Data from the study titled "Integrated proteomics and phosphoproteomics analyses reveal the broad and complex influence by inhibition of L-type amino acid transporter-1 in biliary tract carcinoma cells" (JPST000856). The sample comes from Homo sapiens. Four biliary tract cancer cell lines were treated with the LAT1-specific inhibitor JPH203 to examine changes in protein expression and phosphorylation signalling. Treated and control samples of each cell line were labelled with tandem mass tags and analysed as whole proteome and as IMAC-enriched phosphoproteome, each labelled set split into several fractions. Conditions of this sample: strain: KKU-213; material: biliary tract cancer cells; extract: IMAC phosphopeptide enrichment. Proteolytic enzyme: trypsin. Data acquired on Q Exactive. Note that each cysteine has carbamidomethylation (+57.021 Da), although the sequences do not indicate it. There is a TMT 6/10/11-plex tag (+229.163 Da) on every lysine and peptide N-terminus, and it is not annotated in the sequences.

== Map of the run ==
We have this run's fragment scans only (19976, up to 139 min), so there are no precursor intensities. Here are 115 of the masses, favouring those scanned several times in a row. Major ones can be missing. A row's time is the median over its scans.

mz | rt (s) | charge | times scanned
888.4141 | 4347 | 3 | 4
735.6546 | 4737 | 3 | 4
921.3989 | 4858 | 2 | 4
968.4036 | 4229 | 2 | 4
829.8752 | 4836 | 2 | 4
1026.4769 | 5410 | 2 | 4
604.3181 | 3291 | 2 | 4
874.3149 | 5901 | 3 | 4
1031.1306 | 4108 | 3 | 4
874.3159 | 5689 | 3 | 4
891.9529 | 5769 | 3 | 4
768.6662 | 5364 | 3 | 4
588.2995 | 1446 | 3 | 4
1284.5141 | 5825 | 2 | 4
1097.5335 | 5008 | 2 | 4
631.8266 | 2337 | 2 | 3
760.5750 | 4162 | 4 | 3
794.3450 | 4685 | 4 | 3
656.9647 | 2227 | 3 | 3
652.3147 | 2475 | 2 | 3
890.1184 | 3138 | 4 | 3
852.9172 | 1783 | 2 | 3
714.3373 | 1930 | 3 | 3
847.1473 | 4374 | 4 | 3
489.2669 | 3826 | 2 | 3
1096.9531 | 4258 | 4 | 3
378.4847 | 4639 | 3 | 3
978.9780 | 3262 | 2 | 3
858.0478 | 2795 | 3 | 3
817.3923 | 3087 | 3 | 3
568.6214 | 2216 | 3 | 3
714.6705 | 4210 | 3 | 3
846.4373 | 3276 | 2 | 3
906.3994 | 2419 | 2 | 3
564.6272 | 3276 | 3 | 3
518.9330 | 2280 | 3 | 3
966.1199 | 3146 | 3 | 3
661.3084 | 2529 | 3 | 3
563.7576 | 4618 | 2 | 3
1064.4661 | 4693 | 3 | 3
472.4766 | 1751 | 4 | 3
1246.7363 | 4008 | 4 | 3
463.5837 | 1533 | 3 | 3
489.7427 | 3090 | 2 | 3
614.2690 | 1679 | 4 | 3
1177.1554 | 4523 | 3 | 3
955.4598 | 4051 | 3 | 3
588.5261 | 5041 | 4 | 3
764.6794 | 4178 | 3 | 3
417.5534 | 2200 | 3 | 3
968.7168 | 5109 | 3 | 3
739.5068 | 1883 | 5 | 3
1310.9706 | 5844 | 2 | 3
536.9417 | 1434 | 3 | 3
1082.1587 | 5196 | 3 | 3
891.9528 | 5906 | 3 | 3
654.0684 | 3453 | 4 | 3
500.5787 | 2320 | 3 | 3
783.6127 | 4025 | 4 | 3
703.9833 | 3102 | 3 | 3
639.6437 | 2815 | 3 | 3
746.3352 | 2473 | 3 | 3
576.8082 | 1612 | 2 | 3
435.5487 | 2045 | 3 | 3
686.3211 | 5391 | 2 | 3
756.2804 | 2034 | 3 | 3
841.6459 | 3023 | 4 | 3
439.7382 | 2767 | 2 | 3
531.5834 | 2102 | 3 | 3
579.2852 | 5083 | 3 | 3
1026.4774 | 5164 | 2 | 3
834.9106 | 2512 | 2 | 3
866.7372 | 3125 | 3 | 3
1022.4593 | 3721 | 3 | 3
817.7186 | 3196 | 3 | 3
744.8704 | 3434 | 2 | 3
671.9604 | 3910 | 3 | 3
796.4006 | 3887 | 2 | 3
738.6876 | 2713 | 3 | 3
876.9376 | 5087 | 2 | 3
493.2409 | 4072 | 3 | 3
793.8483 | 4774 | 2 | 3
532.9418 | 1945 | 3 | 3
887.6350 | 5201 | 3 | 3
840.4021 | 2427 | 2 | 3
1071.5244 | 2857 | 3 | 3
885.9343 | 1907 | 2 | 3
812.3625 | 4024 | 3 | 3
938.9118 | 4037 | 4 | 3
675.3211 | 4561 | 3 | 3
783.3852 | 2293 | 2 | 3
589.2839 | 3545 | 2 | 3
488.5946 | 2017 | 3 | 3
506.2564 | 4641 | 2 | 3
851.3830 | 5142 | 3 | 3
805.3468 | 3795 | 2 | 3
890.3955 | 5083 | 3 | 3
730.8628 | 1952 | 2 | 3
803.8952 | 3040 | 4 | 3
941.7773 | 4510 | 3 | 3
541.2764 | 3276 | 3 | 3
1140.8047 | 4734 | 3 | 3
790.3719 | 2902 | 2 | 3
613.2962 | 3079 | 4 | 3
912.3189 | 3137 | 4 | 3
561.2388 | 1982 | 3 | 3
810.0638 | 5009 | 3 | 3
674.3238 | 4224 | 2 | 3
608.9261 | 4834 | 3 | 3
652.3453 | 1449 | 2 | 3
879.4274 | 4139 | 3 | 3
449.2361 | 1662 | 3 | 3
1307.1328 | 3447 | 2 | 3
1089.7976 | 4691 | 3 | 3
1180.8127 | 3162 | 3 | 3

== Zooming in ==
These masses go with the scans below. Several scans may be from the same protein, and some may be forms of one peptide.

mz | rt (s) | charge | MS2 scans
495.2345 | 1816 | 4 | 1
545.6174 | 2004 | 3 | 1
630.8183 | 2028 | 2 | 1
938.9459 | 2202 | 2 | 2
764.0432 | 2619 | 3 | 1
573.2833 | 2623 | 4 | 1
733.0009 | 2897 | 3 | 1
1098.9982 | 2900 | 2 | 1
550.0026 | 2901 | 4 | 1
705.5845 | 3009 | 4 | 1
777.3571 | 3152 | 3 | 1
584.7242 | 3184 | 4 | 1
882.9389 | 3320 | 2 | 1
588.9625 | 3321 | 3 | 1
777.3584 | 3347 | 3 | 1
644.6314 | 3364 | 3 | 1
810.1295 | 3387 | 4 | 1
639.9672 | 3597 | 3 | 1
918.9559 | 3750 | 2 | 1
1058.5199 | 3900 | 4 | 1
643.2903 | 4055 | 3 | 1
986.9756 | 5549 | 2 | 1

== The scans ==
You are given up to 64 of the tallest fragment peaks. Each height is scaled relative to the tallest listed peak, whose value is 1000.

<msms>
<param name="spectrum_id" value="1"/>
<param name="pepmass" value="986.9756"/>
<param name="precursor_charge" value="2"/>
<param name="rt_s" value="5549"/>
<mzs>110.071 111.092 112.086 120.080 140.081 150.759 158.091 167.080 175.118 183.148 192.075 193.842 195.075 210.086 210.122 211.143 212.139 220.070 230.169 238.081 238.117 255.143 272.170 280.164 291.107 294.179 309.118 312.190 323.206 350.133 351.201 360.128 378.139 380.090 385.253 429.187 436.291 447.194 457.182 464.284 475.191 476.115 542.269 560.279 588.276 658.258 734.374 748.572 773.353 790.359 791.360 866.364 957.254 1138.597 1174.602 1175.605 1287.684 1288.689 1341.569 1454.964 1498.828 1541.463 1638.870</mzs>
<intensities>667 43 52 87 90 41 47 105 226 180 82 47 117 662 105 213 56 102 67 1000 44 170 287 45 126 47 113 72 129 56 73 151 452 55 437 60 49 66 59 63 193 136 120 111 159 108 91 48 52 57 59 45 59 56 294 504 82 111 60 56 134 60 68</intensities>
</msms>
Assignment: unknown

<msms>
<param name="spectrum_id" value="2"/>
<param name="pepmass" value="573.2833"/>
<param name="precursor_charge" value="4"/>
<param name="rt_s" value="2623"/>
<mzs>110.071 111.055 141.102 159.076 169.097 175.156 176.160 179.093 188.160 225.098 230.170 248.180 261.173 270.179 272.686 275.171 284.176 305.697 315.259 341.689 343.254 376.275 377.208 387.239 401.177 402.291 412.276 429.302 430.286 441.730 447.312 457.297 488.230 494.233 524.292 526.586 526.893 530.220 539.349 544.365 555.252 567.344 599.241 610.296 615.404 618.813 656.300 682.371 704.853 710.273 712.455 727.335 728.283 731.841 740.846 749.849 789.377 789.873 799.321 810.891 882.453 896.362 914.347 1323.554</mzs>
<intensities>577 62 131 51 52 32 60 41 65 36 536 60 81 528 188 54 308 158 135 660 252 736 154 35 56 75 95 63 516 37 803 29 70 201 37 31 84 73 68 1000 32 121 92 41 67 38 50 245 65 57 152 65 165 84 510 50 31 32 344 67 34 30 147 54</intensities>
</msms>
Assignment: LSHDAES(+79.97)EREDPAPAK
Match probability: 99%
Fragment annotation:
* 110.071 = immonium H
* 141.102 = int PA-CO
* 169.097 = int PA
* 225.098 = int SH
* 230.170 = whole tag
* 272.686 = y3++
* 275.171 = b3-H2O++
* 284.176 = b3++
* 315.259 = a1
* 341.689 = b4++
* 343.254 = b1
* 376.275 = y1
* 377.208 = b5++
* 401.177 = int RED
* 402.291 = a2
* 412.276 = b2-H2O
* 429.302 = y2-H2O
* 430.286 = b2
* 441.730 = b6++
* 447.312 = y2
* 526.893 = b11+++
* 530.220 = int ERED
* 539.349 = a3
* 544.365 = y3
* 567.344 = b3
* 615.404 = y4
* 618.813 = b9-H3PO4++
* 682.371 = b4
* 712.455 = y5
* 740.846 = b11-H3PO4++
* 789.377 = b12-H3PO4++
* 789.873 = b12-H3PO4++ M+1
* 882.453 = b6

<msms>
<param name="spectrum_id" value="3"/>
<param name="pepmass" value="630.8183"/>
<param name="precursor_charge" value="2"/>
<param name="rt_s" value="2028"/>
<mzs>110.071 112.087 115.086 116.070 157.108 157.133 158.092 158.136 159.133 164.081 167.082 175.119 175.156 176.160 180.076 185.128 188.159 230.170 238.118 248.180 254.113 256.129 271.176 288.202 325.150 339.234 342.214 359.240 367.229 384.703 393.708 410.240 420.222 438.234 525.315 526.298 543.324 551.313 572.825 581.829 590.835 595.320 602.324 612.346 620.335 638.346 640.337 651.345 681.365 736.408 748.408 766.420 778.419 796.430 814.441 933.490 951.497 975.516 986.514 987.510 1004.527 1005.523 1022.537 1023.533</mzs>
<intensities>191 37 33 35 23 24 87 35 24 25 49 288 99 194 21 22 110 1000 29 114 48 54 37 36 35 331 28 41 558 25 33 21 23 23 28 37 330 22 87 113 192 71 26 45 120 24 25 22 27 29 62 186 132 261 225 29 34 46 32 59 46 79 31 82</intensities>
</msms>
Assignment: HPSS(+79.97)PSALR
Match probability: 98%
Fragment annotation:
* 110.071 = immonium H
* 112.087 = immonium R-NH3
* 157.108 = y1-H2O
* 157.133 = int AL-CO
* 158.092 = y1-NH3
* 175.119 = y1
* 185.128 = int AL
* 230.170 = whole tag
* 238.118 = int PSA-H2O
* 256.129 = int PSA
* 271.176 = y2-NH3
* 288.202 = y2
* 339.234 = a1
* 342.214 = y3-NH3
* 359.240 = y3
* 367.229 = b1
* 438.234 = b7-H3PO4++
* 525.315 = y5-H2O
* 526.298 = y5-NH3
* 543.324 = y5
* 551.313 = b3
* 581.829 = parent-H3PO4++
* 612.346 = y6-H3PO4
* 620.335 = b4-H3PO4
* 796.430 = y8-H3PO4

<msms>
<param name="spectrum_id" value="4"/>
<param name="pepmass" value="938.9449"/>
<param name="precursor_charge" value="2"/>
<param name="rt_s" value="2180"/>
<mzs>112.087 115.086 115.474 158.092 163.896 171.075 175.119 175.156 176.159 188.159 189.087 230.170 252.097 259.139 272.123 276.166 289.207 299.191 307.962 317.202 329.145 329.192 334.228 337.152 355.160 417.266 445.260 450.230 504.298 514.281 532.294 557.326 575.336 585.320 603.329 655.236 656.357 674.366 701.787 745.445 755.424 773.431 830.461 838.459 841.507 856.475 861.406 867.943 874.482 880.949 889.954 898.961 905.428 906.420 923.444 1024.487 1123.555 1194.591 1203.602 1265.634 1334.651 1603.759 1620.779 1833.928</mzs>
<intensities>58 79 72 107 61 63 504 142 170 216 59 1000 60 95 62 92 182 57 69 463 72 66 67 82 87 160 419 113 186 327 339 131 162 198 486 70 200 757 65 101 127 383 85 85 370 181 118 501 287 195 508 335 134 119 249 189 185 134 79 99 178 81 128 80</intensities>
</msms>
Assignment: SQSAAVT(+79.97)PSSTTSSTR
Match probability: 45%
Next best: SQS(+79.97)AAVTPSSTTSSTR [35%]; SQSAAVTPS(+79.97)STTSSTR [5%]; SQSAAVTPSS(+79.97)TTSSTR [5%]
Fragment annotation, taking the likeliest candidate:
* 112.087 = immonium R-NH3
* 158.092 = y1-NH3
* 171.075 = int ST-H2O
* 175.119 = y1
* 189.087 = int ST
* 230.170 = whole tag
* 259.139 = y2-NH3
* 272.123 = int PSS
* 276.166 = y2
* 289.207 = a1
* 317.202 = b1
* 417.266 = a2
* 445.260 = b2
* 450.230 = y4
* 504.298 = a3
* 514.281 = b3-H2O
* 532.294 = b3
* 575.336 = a4
* 585.320 = b4-H2O
* 603.329 = b4
* 656.357 = b5-H2O
* 674.366 = b5
* 755.424 = b6-H2O
* 773.431 = b6
* 856.475 = b7-H3PO4
* 889.954 = parent-H3PO4++
* 905.428 = y9-H2O
* 906.420 = y9-NH3
* 923.444 = y9
* 1334.651 = y14-H3PO4

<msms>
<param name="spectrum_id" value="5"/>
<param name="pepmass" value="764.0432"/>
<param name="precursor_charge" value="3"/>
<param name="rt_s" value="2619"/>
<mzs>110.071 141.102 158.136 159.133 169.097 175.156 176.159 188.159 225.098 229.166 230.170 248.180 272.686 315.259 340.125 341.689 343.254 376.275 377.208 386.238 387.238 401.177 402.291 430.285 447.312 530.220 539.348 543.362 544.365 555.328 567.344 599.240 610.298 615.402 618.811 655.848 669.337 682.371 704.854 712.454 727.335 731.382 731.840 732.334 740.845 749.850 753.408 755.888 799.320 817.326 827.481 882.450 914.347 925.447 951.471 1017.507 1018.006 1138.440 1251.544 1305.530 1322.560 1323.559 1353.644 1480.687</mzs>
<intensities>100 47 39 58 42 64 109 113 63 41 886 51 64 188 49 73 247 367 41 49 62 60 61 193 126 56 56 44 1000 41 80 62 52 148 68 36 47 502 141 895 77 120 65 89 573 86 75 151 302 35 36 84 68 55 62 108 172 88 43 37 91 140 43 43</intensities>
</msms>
The same neutral mass as scan 2, in a different charge state and at about the same time. The peaks in common include scan 2's b5++, b6, y1, y2, y3, y3++, y4 and y5.
Assignment: LSHDAES(+79.97)EREDPAPAK
Match probability: 99%
Fragment annotation:
* 110.071 = immonium H
* 141.102 = int PA-CO
* 169.097 = int PA
* 225.098 = int SH
* 230.170 = whole tag
* 272.686 = y3++
* 315.259 = a1
* 340.125 = int SHD
* 341.689 = b4++
* 343.254 = b1
* 376.275 = y1
* 377.208 = b5++
* 401.177 = int RED
* 402.291 = a2
* 430.285 = b2
* 447.312 = y2
* 530.220 = int ERED
* 539.348 = a3
* 544.365 = y3
* 567.344 = b3
* 615.402 = y4
* 618.811 = b9-H3PO4++
* 655.848 = y10-H3PO4++
* 682.371 = b4
* 712.454 = y5
* 731.382 = parent-H3PO4+++
* 740.845 = b11-H3PO4++
* 753.408 = b5
* 755.888 = y12-H3PO4++
* 827.481 = y6
* 882.450 = b6
* 925.447 = y15-H3PO4++
* 951.471 = b7-H3PO4
* 1480.687 = b11-H3PO4

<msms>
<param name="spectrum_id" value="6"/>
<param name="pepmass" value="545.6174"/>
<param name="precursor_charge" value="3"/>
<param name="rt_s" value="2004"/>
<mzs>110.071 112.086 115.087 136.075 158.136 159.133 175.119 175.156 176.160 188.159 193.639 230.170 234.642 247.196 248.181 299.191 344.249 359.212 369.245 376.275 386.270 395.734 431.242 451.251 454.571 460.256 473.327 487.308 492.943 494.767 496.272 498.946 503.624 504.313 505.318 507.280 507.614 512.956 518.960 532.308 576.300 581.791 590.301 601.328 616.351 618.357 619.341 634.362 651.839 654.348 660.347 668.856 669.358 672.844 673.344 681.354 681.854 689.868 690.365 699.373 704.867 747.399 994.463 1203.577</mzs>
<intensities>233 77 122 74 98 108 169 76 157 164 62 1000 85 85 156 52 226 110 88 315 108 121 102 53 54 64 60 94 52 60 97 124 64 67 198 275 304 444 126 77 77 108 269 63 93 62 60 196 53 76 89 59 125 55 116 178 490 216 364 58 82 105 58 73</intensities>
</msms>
Assignment: RYS(+79.97)EREEK
Match probability: 99%
Fragment annotation:
* 112.086 = immonium R-NH3
* 136.075 = immonium Y
* 193.639 = b1++
* 230.170 = whole tag
* 376.275 = y1
* 386.270 = b1
* 395.734 = y4++
* 451.251 = y5-H2O++
* 460.256 = y5++
* 487.308 = y2-H2O
* 494.767 = y6-H3PO4++
* 505.318 = y2
* 512.956 = parent-H3PO4+++
* 532.308 = b2-NH3
* 576.300 = y7-H3PO4++
* 616.351 = y3-H2O
* 618.357 = b3-H3PO4
* 634.362 = y3
* 747.399 = b4-H3PO4

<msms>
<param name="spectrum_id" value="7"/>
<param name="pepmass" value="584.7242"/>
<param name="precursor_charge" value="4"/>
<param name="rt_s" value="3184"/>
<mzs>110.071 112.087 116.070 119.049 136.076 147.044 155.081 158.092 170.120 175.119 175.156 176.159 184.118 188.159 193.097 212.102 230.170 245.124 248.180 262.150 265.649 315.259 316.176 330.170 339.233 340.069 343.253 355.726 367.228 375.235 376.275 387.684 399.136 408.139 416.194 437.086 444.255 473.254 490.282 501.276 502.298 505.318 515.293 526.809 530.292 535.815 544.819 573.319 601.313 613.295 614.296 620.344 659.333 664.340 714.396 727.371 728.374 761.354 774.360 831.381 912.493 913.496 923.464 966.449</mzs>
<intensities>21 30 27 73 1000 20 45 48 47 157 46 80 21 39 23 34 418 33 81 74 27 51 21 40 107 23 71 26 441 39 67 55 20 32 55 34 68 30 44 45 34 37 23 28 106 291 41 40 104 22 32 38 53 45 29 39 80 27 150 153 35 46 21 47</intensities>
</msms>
Assignment: no peptide assigned

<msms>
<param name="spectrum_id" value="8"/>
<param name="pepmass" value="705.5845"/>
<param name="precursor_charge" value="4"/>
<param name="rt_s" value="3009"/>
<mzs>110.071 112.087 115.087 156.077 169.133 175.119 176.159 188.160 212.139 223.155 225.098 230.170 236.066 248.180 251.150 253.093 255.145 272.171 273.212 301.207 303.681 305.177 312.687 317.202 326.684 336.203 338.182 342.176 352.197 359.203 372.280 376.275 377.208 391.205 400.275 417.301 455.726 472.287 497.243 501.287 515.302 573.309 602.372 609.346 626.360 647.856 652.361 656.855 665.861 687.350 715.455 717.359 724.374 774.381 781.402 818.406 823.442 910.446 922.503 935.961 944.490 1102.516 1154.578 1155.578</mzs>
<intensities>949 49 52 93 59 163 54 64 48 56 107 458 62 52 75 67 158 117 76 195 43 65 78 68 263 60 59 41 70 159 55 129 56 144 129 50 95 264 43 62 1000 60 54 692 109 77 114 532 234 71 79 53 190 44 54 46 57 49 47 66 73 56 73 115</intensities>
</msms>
Assignment: AVDHEETPVRY(+79.97)SSSEVN(+0.98)HLSPR
Match probability: 90%
Fragment annotation:
* 110.071 = immonium H
* 112.087 = immonium R-NH3
* 175.119 = y1
* 223.155 = int HL-CO
* 225.098 = int DH-CO
* 230.170 = whole tag
* 251.150 = int HL
* 253.093 = int DH
* 255.145 = y2-NH3
* 272.171 = y2
* 273.212 = a1
* 301.207 = b1
* 305.177 = y5++
* 326.684 = b4++
* 338.182 = int HLS
* 342.176 = y3-NH3
* 359.203 = y3
* 372.280 = a2
* 391.205 = b5++
* 400.275 = b2
* 455.726 = b6++
* 472.287 = y4
* 497.243 = b7-H2O++
* 515.302 = b3
* 609.346 = y5
* 652.361 = b4
* 724.374 = y6
* 781.402 = b5
* 823.442 = y7
* 910.446 = b6

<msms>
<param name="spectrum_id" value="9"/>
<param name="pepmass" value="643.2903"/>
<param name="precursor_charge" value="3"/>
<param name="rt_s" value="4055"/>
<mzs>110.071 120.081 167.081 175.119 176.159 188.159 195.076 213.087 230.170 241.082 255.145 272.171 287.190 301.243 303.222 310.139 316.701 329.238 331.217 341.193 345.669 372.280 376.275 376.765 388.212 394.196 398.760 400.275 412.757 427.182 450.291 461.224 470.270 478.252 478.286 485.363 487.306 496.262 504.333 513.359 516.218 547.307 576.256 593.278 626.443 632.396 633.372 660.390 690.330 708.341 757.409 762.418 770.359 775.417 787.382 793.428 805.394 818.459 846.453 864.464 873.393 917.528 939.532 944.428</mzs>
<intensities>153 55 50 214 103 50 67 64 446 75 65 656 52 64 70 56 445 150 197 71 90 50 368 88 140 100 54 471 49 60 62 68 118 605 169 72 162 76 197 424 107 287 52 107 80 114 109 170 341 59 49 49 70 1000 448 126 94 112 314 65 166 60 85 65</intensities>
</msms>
Assignment: TFS(+79.97)LDAVPPDHS(+79.97)PR
Match probability: 99%
Fragment annotation:
* 110.071 = immonium H
* 120.081 = immonium F
* 175.119 = y1
* 213.087 = int PD
* 230.170 = whole tag
* 255.145 = y2-NH3
* 272.171 = y2
* 303.222 = a1
* 310.139 = int PPD
* 331.217 = b1
* 341.193 = y3-H3PO4
* 345.669 = y6-H3PO4++
* 394.196 = y7-H3PO4++
* 450.291 = a2
* 478.252 = y4-H3PO4
* 478.286 = b2
* 547.307 = b3-H3PO4
* 593.278 = y5-H3PO4
* 660.390 = b4-H3PO4
* 690.330 = y6-H3PO4
* 775.417 = b5-H3PO4
* 787.382 = y7-H3PO4
* 846.453 = b6-H3PO4
* 873.393 = b5
* 944.428 = b6

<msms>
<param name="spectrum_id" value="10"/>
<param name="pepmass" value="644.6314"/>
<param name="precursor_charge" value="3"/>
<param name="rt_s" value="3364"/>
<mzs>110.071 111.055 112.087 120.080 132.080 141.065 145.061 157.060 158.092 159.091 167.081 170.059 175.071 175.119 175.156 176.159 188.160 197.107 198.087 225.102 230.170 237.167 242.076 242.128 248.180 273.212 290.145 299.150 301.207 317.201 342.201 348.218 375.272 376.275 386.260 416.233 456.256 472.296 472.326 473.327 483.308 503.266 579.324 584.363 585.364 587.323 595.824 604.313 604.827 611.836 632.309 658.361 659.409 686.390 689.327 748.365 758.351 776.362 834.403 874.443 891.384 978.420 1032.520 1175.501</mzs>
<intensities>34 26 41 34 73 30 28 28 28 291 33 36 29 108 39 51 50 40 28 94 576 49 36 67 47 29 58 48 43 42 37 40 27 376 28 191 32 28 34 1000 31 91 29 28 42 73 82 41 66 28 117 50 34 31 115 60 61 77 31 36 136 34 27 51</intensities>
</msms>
Assignment: ADSEGSN(+0.98)S(+79.97)GGTWPK
Match probability: 90%
Fragment annotation:
* 145.061 = int GS
* 159.091 = immonium W
* 230.170 = whole tag
* 237.167 = y2++
* 273.212 = a1
* 301.207 = b1
* 376.275 = y1
* 416.233 = b2
* 473.327 = y2
* 503.266 = b3
* 604.313 = a4
* 632.309 = b4
* 659.409 = y3
* 689.327 = b5
* 748.365 = a6
* 758.351 = b6-H2O
* 776.362 = b6
* 891.384 = b7
* 1175.501 = b11-H3PO4

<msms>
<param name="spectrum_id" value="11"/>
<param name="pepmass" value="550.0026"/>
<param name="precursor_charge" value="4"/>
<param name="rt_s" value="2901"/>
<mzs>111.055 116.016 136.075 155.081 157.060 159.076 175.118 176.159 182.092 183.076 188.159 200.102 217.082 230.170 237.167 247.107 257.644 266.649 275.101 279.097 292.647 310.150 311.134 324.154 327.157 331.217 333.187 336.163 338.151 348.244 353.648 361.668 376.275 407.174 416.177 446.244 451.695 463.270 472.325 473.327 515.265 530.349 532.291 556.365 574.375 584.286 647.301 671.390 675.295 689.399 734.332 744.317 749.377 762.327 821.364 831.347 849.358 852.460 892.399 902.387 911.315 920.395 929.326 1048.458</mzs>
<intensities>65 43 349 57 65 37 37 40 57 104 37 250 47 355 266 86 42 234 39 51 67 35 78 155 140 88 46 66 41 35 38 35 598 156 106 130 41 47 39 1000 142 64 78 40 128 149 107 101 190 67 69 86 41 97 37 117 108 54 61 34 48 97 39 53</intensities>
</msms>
Assignment: TDS(+79.97)CSSAQAQYDTPK
Match probability: 95%
Fragment annotation:
* 136.075 = immonium Y
* 159.076 = int SA
* 200.102 = int AQ
* 217.082 = int DT
* 230.170 = whole tag
* 237.167 = y2++
* 279.097 = int YD
* 331.217 = b1
* 376.275 = y1
* 446.244 = b2
* 473.327 = y2
* 515.265 = b3-H3PO4
* 556.365 = y3-H2O
* 574.375 = y3
* 671.390 = y4-H2O
* 675.295 = b4-H3PO4
* 689.399 = y4
* 762.327 = b5-H3PO4
* 849.358 = b6-H3PO4
* 852.460 = y5
* 920.395 = b7-H3PO4
* 929.326 = b6-H2O
* 1048.458 = b8-H3PO4

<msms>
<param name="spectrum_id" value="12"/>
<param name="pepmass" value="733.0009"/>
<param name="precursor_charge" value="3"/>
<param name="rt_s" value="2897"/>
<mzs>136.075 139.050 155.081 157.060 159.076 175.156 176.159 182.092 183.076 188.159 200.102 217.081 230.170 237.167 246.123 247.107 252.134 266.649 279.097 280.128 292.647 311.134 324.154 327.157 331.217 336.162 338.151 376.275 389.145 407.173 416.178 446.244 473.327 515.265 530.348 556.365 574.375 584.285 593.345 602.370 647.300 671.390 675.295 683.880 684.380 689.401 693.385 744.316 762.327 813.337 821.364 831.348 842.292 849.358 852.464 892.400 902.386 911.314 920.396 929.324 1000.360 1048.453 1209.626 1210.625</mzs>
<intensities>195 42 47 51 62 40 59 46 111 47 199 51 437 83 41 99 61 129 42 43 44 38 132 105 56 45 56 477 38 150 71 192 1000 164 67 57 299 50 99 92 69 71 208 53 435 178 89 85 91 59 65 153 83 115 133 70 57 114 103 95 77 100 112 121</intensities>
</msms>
The same neutral mass as scan 11, at another charge and at about the same time. Shared peaks include that scan's b1, b2, y1, y2, y2++, y3, y4 and y5.
Assignment: TDS(+79.97)CSSAQAQYDTPK
Match probability: 99%
Fragment annotation:
* 136.075 = immonium Y
* 159.076 = int SA
* 200.102 = int AQ
* 217.081 = int DT
* 230.170 = whole tag
* 237.167 = y2++
* 279.097 = int YD
* 331.217 = b1
* 376.275 = y1
* 446.244 = b2
* 473.327 = y2
* 515.265 = b3-H3PO4
* 556.365 = y3-H2O
* 574.375 = y3
* 671.390 = y4-H2O
* 675.295 = b4-H3PO4
* 689.401 = y4
* 762.327 = b5-H3PO4
* 842.292 = b5-H2O
* 849.358 = b6-H3PO4
* 852.464 = y5
* 920.396 = b7-H3PO4
* 929.324 = b6-H2O
* 1000.360 = b7-H2O
* 1048.453 = b8-H3PO4

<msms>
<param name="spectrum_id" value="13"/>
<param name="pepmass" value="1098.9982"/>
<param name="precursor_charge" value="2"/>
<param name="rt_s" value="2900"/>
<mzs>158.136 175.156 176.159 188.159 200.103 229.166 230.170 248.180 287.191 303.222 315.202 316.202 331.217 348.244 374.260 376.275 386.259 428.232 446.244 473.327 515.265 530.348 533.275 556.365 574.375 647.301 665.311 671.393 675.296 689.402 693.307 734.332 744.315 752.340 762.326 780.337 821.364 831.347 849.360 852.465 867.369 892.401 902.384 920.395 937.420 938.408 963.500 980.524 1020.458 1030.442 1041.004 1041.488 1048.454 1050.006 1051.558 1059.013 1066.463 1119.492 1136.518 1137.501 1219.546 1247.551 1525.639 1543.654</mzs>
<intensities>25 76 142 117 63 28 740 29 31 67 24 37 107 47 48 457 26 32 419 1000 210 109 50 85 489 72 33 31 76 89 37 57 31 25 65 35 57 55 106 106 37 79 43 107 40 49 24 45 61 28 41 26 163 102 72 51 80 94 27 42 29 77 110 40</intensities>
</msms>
The same neutral mass as scan 11, at another charge and at about the same time. A modification may sit on another residue here, which would move the fragments between the two sites. The peaks in common include that scan's b1, b2, y1, y2, y3, y4 and y5.
Assignment: TDSCSS(+79.97)AQAQYDTPK
Match probability: 95%
Next best: TDSCS(+79.97)SAQAQYDTPK [5%]
Fragment annotation, taking the likeliest candidate:
* 200.103 = int AQ
* 230.170 = whole tag
* 303.222 = a1
* 331.217 = b1
* 376.275 = y1
* 428.232 = b2-H2O
* 446.244 = b2
* 473.327 = y2
* 515.265 = b3-H2O
* 533.275 = b3
* 556.365 = y3-H2O
* 574.375 = y3
* 665.311 = a4
* 671.393 = y4-H2O
* 675.296 = b4-H2O
* 689.402 = y4
* 693.307 = b4
* 752.340 = a5
* 762.326 = b5-H2O
* 780.337 = b5
* 849.360 = b6-H3PO4
* 852.465 = y5
* 867.369 = y13-H2O++
* 920.395 = b7-H3PO4
* 963.500 = y6-NH3
* 980.524 = y6
* 1048.454 = b8-H3PO4
* 1050.006 = parent-H3PO4++
* 1051.558 = y7
* 1119.492 = b9-H3PO4
* 1247.551 = b10-H3PO4
* 1525.639 = b12-H3PO4

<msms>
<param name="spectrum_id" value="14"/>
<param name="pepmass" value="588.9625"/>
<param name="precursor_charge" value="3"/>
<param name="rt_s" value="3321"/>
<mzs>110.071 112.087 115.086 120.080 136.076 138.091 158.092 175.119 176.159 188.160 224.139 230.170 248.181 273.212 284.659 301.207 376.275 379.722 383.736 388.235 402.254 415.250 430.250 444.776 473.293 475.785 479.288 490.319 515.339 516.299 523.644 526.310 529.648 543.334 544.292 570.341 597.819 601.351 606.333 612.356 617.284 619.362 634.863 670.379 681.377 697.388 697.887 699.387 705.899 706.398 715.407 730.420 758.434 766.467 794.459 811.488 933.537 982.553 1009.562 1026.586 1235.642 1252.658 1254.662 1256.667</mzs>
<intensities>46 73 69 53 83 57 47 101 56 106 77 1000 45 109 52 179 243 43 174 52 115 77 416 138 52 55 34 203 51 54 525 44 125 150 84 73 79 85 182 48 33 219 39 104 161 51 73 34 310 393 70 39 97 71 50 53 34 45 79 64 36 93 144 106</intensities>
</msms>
Assignment: AEIS(+79.97)S(+79.97)IRENK
Match probability: 99%
Fragment annotation:
* 112.087 = immonium R-NH3
* 230.170 = whole tag
* 273.212 = a1
* 301.207 = b1
* 376.275 = y1
* 379.722 = y4-NH3++
* 388.235 = y4++
* 402.254 = a2
* 430.250 = b2
* 444.776 = y5++
* 473.293 = y2-NH3
* 479.288 = y6-H3PO4++
* 490.319 = y2
* 515.339 = a3
* 543.334 = b3
* 601.351 = y3-H2O
* 612.356 = b4-H3PO4
* 619.362 = y3
* 758.434 = y4-NH3

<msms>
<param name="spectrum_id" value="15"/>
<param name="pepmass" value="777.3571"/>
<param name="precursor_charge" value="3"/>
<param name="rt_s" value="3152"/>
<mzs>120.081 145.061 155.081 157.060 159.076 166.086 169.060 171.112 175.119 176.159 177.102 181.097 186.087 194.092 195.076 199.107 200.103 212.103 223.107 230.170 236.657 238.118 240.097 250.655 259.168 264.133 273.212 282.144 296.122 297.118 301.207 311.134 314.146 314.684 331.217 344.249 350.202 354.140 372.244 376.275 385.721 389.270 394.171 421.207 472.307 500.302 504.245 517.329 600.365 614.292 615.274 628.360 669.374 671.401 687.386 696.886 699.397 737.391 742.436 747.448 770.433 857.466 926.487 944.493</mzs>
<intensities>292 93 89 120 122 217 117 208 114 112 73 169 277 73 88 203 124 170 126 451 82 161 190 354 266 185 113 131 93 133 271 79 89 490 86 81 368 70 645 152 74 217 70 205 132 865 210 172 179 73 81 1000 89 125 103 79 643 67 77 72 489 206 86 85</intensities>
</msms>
Assignment: AAQQAASSSGQGQQAQT(+79.97)PTGF
Match probability: 90%
Next best: AAQQAASSS(+79.97)GQGQQAQTPTGF [10%]
Fragment annotation, taking the likeliest candidate:
* 120.081 = immonium F
* 145.061 = int SG
* 159.076 = int AS
* 166.086 = y1
* 171.112 = int PT-CO
* 181.097 = int PT-H2O
* 186.087 = int GQ
* 199.107 = int PT
* 200.103 = int AQ
* 223.107 = y2
* 230.170 = whole tag
* 273.212 = a1
* 301.207 = b1
* 314.146 = int QGQ
* 344.249 = a2
* 372.244 = b2
* 421.207 = y4
* 472.307 = a3
* 500.302 = b3
* 504.245 = y5-H3PO4
* 600.365 = a4
* 628.360 = b4
* 671.401 = a5
* 699.397 = b5
* 742.436 = a6
* 770.433 = b6
* 857.466 = b7
* 926.487 = b8-H2O
* 944.493 = b8

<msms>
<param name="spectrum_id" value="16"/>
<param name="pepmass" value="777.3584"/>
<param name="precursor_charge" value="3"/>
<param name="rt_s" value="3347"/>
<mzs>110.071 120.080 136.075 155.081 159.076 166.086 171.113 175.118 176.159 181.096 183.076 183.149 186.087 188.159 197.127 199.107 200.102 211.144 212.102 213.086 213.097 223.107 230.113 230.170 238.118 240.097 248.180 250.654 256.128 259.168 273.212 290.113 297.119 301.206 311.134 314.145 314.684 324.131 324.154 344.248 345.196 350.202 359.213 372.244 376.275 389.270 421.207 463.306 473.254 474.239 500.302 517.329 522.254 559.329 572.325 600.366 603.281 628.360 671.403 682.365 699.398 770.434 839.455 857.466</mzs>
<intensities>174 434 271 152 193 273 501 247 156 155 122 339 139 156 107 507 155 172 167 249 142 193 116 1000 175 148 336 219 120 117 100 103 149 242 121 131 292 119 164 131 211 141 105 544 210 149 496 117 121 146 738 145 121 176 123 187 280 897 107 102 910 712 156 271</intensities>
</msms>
Assignment: AAQQAASS(+79.97)SGQGQQAQTPTGF
Match probability: 50%
Next best: AAQQAASSS(+79.97)GQGQQAQTPTGF [45%]; AAQQAASSSGQGQQAQT(+79.97)PTGF [5%]
Fragment annotation, taking the likeliest candidate:
* 120.080 = immonium F
* 159.076 = int AS
* 166.086 = y1
* 171.113 = int TP-CO
* 181.096 = int TP-H2O
* 186.087 = int GQ
* 199.107 = int TP
* 200.102 = int AQ
* 212.102 = int QT-H2O
* 223.107 = y2
* 230.113 = int QT
* 230.170 = whole tag
* 238.118 = int PTG-H2O
* 256.128 = int PTG
* 273.212 = a1
* 301.206 = b1
* 314.145 = int QGQ
* 324.154 = y3
* 344.248 = a2
* 372.244 = b2
* 421.207 = y4
* 500.302 = b3
* 522.254 = y5
* 600.366 = a4
* 628.360 = b4
* 671.403 = a5
* 682.365 = b5-NH3
* 699.398 = b5
* 770.434 = b6
* 839.455 = b7-H2O
* 857.466 = b7

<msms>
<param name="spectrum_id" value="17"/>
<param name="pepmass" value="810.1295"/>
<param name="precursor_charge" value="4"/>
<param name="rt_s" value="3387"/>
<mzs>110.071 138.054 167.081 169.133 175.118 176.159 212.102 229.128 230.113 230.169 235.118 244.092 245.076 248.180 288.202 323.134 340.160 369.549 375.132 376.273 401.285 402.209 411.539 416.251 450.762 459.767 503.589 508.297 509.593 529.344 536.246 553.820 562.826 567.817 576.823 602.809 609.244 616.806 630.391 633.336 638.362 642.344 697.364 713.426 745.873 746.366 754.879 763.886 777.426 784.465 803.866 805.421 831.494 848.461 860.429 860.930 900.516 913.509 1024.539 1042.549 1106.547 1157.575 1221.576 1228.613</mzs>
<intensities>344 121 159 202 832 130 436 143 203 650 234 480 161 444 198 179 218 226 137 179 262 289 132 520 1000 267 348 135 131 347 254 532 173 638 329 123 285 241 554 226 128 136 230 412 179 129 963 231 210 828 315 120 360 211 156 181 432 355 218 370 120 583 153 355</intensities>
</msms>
Assignment: EKDS(+79.97)PHMQDPNQADEEAM(+15.99)TQIIR
Match probability: 99%
Fragment annotation:
* 110.071 = immonium H
* 175.118 = y1
* 212.102 = int PN
* 230.113 = int TQ
* 230.169 = whole tag
* 235.118 = int PH
* 244.092 = int QD
* 245.076 = int DE
* 288.202 = y2
* 340.160 = int PNQ
* 375.132 = int MQD
* 401.285 = y3
* 411.539 = b6+++
* 416.251 = b3++
* 450.762 = b4-H3PO4++
* 529.344 = y4
* 536.246 = b9+++
* 567.817 = b6-H3PO4++
* 609.244 = int PHMQD
* 616.806 = b6++
* 630.391 = y5
* 633.336 = b7-H3PO4++
* 697.364 = b8-H3PO4++
* 713.426 = y6-CH4SO
* 754.879 = b9-H3PO4++
* 777.426 = y6
* 784.465 = y7-CH4SO
* 803.866 = b9++
* 831.494 = b3
* 848.461 = y7
* 860.429 = b11-H3PO4++
* 860.930 = b11-H3PO4++ M+1
* 900.516 = b4-H3PO4
* 913.509 = y8-CH4SO
* 1042.549 = y9-CH4SO
* 1106.547 = y9
* 1157.575 = y10-CH4SO
* 1221.576 = y10
* 1228.613 = y11-CH4SO

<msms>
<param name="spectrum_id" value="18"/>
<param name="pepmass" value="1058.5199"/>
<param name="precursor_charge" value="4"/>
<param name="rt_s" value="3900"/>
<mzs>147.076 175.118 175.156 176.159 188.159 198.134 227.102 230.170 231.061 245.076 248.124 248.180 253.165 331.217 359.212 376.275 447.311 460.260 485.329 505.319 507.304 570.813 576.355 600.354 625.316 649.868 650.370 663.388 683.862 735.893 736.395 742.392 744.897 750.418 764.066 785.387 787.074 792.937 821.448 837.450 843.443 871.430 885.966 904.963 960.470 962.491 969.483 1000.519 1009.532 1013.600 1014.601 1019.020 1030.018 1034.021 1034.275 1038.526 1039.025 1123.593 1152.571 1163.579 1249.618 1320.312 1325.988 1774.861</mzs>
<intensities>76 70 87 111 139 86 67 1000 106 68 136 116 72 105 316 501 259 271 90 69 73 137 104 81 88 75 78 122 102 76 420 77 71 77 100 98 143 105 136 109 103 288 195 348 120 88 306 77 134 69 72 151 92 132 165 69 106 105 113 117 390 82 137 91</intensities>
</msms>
Assignment: ETPQGELRPEVVEDEVPRS(+79.97)PVAEEPGGGGSSSSEAK
Match probability: 99%
Fragment annotation:
* 227.102 = int PE
* 230.170 = whole tag
* 245.076 = int ED
* 331.217 = a1
* 359.212 = b1
* 376.275 = y1
* 447.311 = y2
* 460.260 = b2
* 570.813 = b8++
* 576.355 = y3
* 625.316 = y12++
* 663.388 = y4
* 683.862 = b10++
* 742.392 = b5
* 750.418 = y5
* 764.066 = b18+++
* 837.450 = y6
* 843.443 = a6
* 871.430 = b6
* 904.963 = b14++
* 969.483 = b15++
* 1019.020 = b16++
* 1034.021 = parent-H3PO4++++
* 1034.275 = parent-H3PO4++++ M+1
* 1038.526 = y9
* 1123.593 = b8-NH3
* 1152.571 = y11
* 1249.618 = y12
* 1774.861 = y17

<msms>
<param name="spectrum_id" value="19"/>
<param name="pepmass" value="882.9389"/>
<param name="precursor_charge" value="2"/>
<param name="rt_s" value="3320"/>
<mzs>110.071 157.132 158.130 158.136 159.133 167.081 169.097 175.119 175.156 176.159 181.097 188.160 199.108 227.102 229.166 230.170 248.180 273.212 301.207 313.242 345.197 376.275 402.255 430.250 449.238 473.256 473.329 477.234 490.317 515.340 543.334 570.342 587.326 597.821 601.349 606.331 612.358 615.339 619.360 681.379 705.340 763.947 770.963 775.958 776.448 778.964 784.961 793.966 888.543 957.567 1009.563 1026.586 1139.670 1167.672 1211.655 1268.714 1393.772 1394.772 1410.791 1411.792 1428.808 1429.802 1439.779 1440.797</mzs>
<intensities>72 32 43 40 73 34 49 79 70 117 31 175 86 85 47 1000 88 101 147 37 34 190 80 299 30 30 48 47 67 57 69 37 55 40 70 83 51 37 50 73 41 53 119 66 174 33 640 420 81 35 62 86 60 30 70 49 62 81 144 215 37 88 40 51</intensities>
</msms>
The same neutral mass as scan 14, at another charge and at about the same time. Shared peaks include that scan's b1, b2, b3, y1, y2 and y3.
Assignment: AEIS(+79.97)S(+79.97)IRENK
Match probability: 99%
Fragment annotation:
* 230.170 = whole tag
* 273.212 = a1
* 301.207 = b1
* 376.275 = y1
* 402.255 = a2
* 430.250 = b2
* 490.317 = y2
* 515.340 = a3
* 543.334 = b3
* 601.349 = y3-H2O
* 612.358 = b4-H3PO4
* 619.360 = y3
* 888.543 = y5
* 957.567 = y6-H3PO4

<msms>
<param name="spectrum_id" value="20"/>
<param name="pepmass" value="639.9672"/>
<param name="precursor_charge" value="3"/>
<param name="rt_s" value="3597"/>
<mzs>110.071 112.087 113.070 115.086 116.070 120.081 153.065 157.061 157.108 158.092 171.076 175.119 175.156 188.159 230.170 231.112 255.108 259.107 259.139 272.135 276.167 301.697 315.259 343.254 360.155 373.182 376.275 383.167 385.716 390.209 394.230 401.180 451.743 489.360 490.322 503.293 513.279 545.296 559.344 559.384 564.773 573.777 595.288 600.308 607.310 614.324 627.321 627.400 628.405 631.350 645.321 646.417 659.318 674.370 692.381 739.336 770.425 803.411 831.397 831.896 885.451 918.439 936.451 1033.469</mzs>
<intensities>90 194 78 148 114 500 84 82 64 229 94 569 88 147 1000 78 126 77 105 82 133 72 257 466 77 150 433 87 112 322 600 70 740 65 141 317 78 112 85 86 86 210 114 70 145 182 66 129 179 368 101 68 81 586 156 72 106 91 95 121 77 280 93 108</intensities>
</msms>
Assignment: LFS(+79.97)DEDDRQINTR
Match probability: 99%
Fragment annotation:
* 112.087 = immonium R-NH3
* 120.081 = immonium F
* 157.108 = y1-H2O
* 158.092 = y1-NH3
* 175.119 = y1
* 230.170 = whole tag
* 259.139 = y2-NH3
* 272.135 = int DR
* 276.167 = y2
* 315.259 = a1
* 343.254 = b1
* 373.182 = y3-NH3
* 385.716 = y6-NH3++
* 390.209 = y3
* 394.230 = y6++
* 451.743 = y7++
* 490.322 = b2
* 503.293 = y4
* 513.279 = int DRQI
* 559.344 = b3-H3PO4
* 564.773 = y9-H2O++
* 573.777 = y9++
* 595.288 = b8-H3PO4++
* 607.310 = parent-H3PO4+++
* 614.324 = y5-NH3
* 631.350 = y5
* 659.318 = b9-H3PO4++
* 674.370 = b4-H3PO4
* 739.336 = y12-H3PO4++
* 770.425 = y6-NH3
* 803.411 = b5-H3PO4
* 885.451 = y7-NH3
* 918.439 = b6-H3PO4
* 1033.469 = b7-H3PO4

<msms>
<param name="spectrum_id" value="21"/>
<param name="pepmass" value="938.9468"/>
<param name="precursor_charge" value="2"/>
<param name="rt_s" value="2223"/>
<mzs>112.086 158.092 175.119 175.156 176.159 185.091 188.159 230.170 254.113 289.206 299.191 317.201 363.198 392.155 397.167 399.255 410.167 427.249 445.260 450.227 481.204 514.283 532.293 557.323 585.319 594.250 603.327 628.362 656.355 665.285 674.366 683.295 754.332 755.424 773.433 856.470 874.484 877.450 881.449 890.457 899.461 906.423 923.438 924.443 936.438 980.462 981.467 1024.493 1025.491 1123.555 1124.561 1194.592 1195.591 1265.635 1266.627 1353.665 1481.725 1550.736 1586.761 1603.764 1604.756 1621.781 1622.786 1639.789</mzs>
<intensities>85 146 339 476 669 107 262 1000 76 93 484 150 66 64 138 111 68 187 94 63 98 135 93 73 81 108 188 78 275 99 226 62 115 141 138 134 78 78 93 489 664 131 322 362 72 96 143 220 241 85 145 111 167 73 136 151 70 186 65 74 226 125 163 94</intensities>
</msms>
Assignment: S(+79.97)QSAAVTPSSTTSSTR
Match probability: 75%
Next best: SQS(+79.97)AAVTPSSTTSSTR [20%]
Fragment annotation, taking the likeliest candidate:
* 112.086 = immonium R-NH3
* 158.092 = y1-NH3
* 175.119 = y1
* 230.170 = whole tag
* 363.198 = y3
* 397.167 = b1
* 427.249 = b2-H3PO4
* 450.227 = y4
* 514.283 = b3-H3PO4
* 585.319 = b4-H3PO4
* 594.250 = b3-H2O
* 656.355 = b5-H3PO4
* 665.285 = b4-H2O
* 683.295 = b4
* 754.332 = b5
* 755.424 = b6-H3PO4
* 856.470 = b7-H3PO4
* 906.423 = y9-NH3
* 923.438 = y9
* 924.443 = y9 M+1
* 936.438 = b7-H2O
* 1024.493 = y10
* 1025.491 = y10 M+1
* 1123.555 = y11
* 1194.592 = y12
* 1265.635 = y13

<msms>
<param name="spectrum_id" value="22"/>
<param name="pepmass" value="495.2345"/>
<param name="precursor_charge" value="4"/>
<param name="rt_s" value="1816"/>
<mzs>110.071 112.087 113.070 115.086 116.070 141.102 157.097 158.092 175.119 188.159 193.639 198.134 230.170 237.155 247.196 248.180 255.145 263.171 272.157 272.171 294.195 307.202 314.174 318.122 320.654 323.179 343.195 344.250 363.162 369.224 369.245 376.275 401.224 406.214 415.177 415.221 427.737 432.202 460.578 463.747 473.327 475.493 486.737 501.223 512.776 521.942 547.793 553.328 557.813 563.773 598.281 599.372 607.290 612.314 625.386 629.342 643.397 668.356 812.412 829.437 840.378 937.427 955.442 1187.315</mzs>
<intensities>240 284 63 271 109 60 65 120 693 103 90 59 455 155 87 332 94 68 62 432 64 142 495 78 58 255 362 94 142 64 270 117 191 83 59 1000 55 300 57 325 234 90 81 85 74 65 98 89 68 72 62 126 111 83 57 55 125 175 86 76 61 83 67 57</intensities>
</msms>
Assignment: RPSDSGPPAERS(+79.97)PCR
Match probability: 98%
Fragment annotation:
* 112.087 = immonium R-NH3
* 158.092 = y1-NH3
* 175.119 = y1
* 193.639 = b1++
* 230.170 = whole tag
* 318.122 = y2-NH3
* 343.195 = b4++
* 406.214 = b6-H2O++
* 415.177 = y3-NH3
* 415.221 = b6++
* 432.202 = y3
* 460.578 = b11+++
* 463.747 = b7++
* 501.223 = y4-H3PO4
* 547.793 = b9++
* 553.328 = b3-NH3
* 598.281 = y11-H3PO4++
* 612.314 = b10++
* 668.356 = b4-NH3
* 812.412 = b6-NH3
* 829.437 = b6

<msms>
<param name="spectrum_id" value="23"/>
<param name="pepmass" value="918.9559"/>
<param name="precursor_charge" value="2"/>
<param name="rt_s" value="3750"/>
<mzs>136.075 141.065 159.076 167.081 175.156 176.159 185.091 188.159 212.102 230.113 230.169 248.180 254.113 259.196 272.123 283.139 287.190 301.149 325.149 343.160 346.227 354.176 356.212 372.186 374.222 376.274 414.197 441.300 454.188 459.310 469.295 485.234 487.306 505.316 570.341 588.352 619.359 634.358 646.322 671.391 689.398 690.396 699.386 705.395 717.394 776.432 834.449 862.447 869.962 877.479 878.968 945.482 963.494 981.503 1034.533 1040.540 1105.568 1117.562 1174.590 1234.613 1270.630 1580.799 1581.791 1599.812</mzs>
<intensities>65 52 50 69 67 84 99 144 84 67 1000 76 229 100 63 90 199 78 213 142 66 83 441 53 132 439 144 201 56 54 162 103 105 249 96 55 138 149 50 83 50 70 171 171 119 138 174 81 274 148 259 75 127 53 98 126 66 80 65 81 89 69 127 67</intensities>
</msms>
Assignment: GS(+79.97)ITEYTAAEEK
Match probability: 99%
Fragment annotation:
* 136.075 = immonium Y
* 230.169 = whole tag
* 254.113 = int AAE-H2O
* 259.196 = a1
* 272.123 = int AAE
* 287.190 = b1
* 356.212 = b2-H3PO4
* 376.274 = y1
* 454.188 = b2
* 469.295 = b3-H3PO4
* 487.306 = y2-H2O
* 505.316 = y2
* 570.341 = b4-H3PO4
* 634.358 = y3
* 699.386 = b5-H3PO4
* 705.395 = y4
* 776.432 = y5
* 862.447 = b6-H3PO4
* 869.962 = parent-H3PO4++
* 877.479 = y6
* 963.494 = b7-H3PO4
* 1034.533 = b8-H3PO4
* 1040.540 = y7
* 1105.568 = b9-H3PO4
* 1234.613 = b10-H3PO4
* 1270.630 = y9

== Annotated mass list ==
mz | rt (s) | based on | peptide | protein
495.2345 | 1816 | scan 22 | RPSDSGPPAERS(+79.97)PCR | RTKN
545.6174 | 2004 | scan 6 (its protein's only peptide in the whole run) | RYS(+79.97)EREEK | FBXO38 (rests on one peptide)
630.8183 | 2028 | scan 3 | HPSS(+79.97)PSALR | SORBS3
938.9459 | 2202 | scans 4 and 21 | S(+79.97)QSAAVTPSSTTSSTR (site uncertain) | ADRM1
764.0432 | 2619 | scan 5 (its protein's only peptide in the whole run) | LSHDAES(+79.97)EREDPAPAK | RREB1 (rests on one peptide)
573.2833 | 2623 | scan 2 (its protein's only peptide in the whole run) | LSHDAES(+79.97)EREDPAPAK | RREB1 (rests on one peptide)
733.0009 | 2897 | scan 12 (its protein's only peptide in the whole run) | TDS(+79.97)CSSAQAQYDTPK | DCBLD2 (rests on one peptide)
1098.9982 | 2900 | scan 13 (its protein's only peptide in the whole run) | TDSCSS(+79.97)AQAQYDTPK (site uncertain) | DCBLD2 (rests on one peptide)
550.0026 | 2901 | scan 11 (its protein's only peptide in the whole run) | TDS(+79.97)CSSAQAQYDTPK | DCBLD2 (rests on one peptide)
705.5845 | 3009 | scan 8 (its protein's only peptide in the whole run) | AVDHEETPVRY(+79.97)SSSEVN(+0.98)HLSPR | DCBLD2 (rests on one peptide)
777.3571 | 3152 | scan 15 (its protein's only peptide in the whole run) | AAQQAASSSGQGQQAQT(+79.97)PTGF (site uncertain) | CSNK1A1 (rests on one peptide)
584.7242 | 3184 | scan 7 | unlabelled | -
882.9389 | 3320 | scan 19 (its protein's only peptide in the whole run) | AEIS(+79.97)S(+79.97)IRENK | RAI14 (rests on one peptide)
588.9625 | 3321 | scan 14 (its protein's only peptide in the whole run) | AEIS(+79.97)S(+79.97)IRENK | RAI14 (rests on one peptide)
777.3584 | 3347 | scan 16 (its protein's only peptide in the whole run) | AAQQAASS(+79.97)SGQGQQAQTPTGF (site uncertain) | CSNK1A1 (rests on one peptide)
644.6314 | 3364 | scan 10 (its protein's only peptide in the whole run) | ADSEGSN(+0.98)S(+79.97)GGTWPK | DLG5 (rests on one peptide)
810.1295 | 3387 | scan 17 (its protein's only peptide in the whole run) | EKDS(+79.97)PHMQDPNQADEEAM(+15.99)TQIIR | NFYA (rests on one peptide)
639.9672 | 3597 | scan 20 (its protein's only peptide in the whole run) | LFS(+79.97)DEDDRQINTR | LIN9 (rests on one peptide)
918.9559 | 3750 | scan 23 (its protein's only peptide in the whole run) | GS(+79.97)ITEYTAAEEK | BNIP2 (rests on one peptide)
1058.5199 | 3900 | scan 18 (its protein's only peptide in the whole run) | ETPQGELRPEVVEDEVPRS(+79.97)PVAEEPGGGGSSSSEAK | SH3BP5L (rests on one peptide)
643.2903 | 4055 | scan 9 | TFS(+79.97)LDAVPPDHS(+79.97)PR | RTKN
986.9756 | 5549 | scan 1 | unlabelled | -

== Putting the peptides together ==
- Scans 8, 11, 12 and 13: 2 peptides of Discoidin, CUB and LCCL domain-containing protein 2 (DCBLD2, Q96PD2). These scans cover residues 587-608 and 722-736 of its 775 residues.
- Scans 9 and 22: 2 peptides of Rhotekin (RTKN, Q9BST9). These scans cover residues 104-118 and 518-531 of its 563 residues.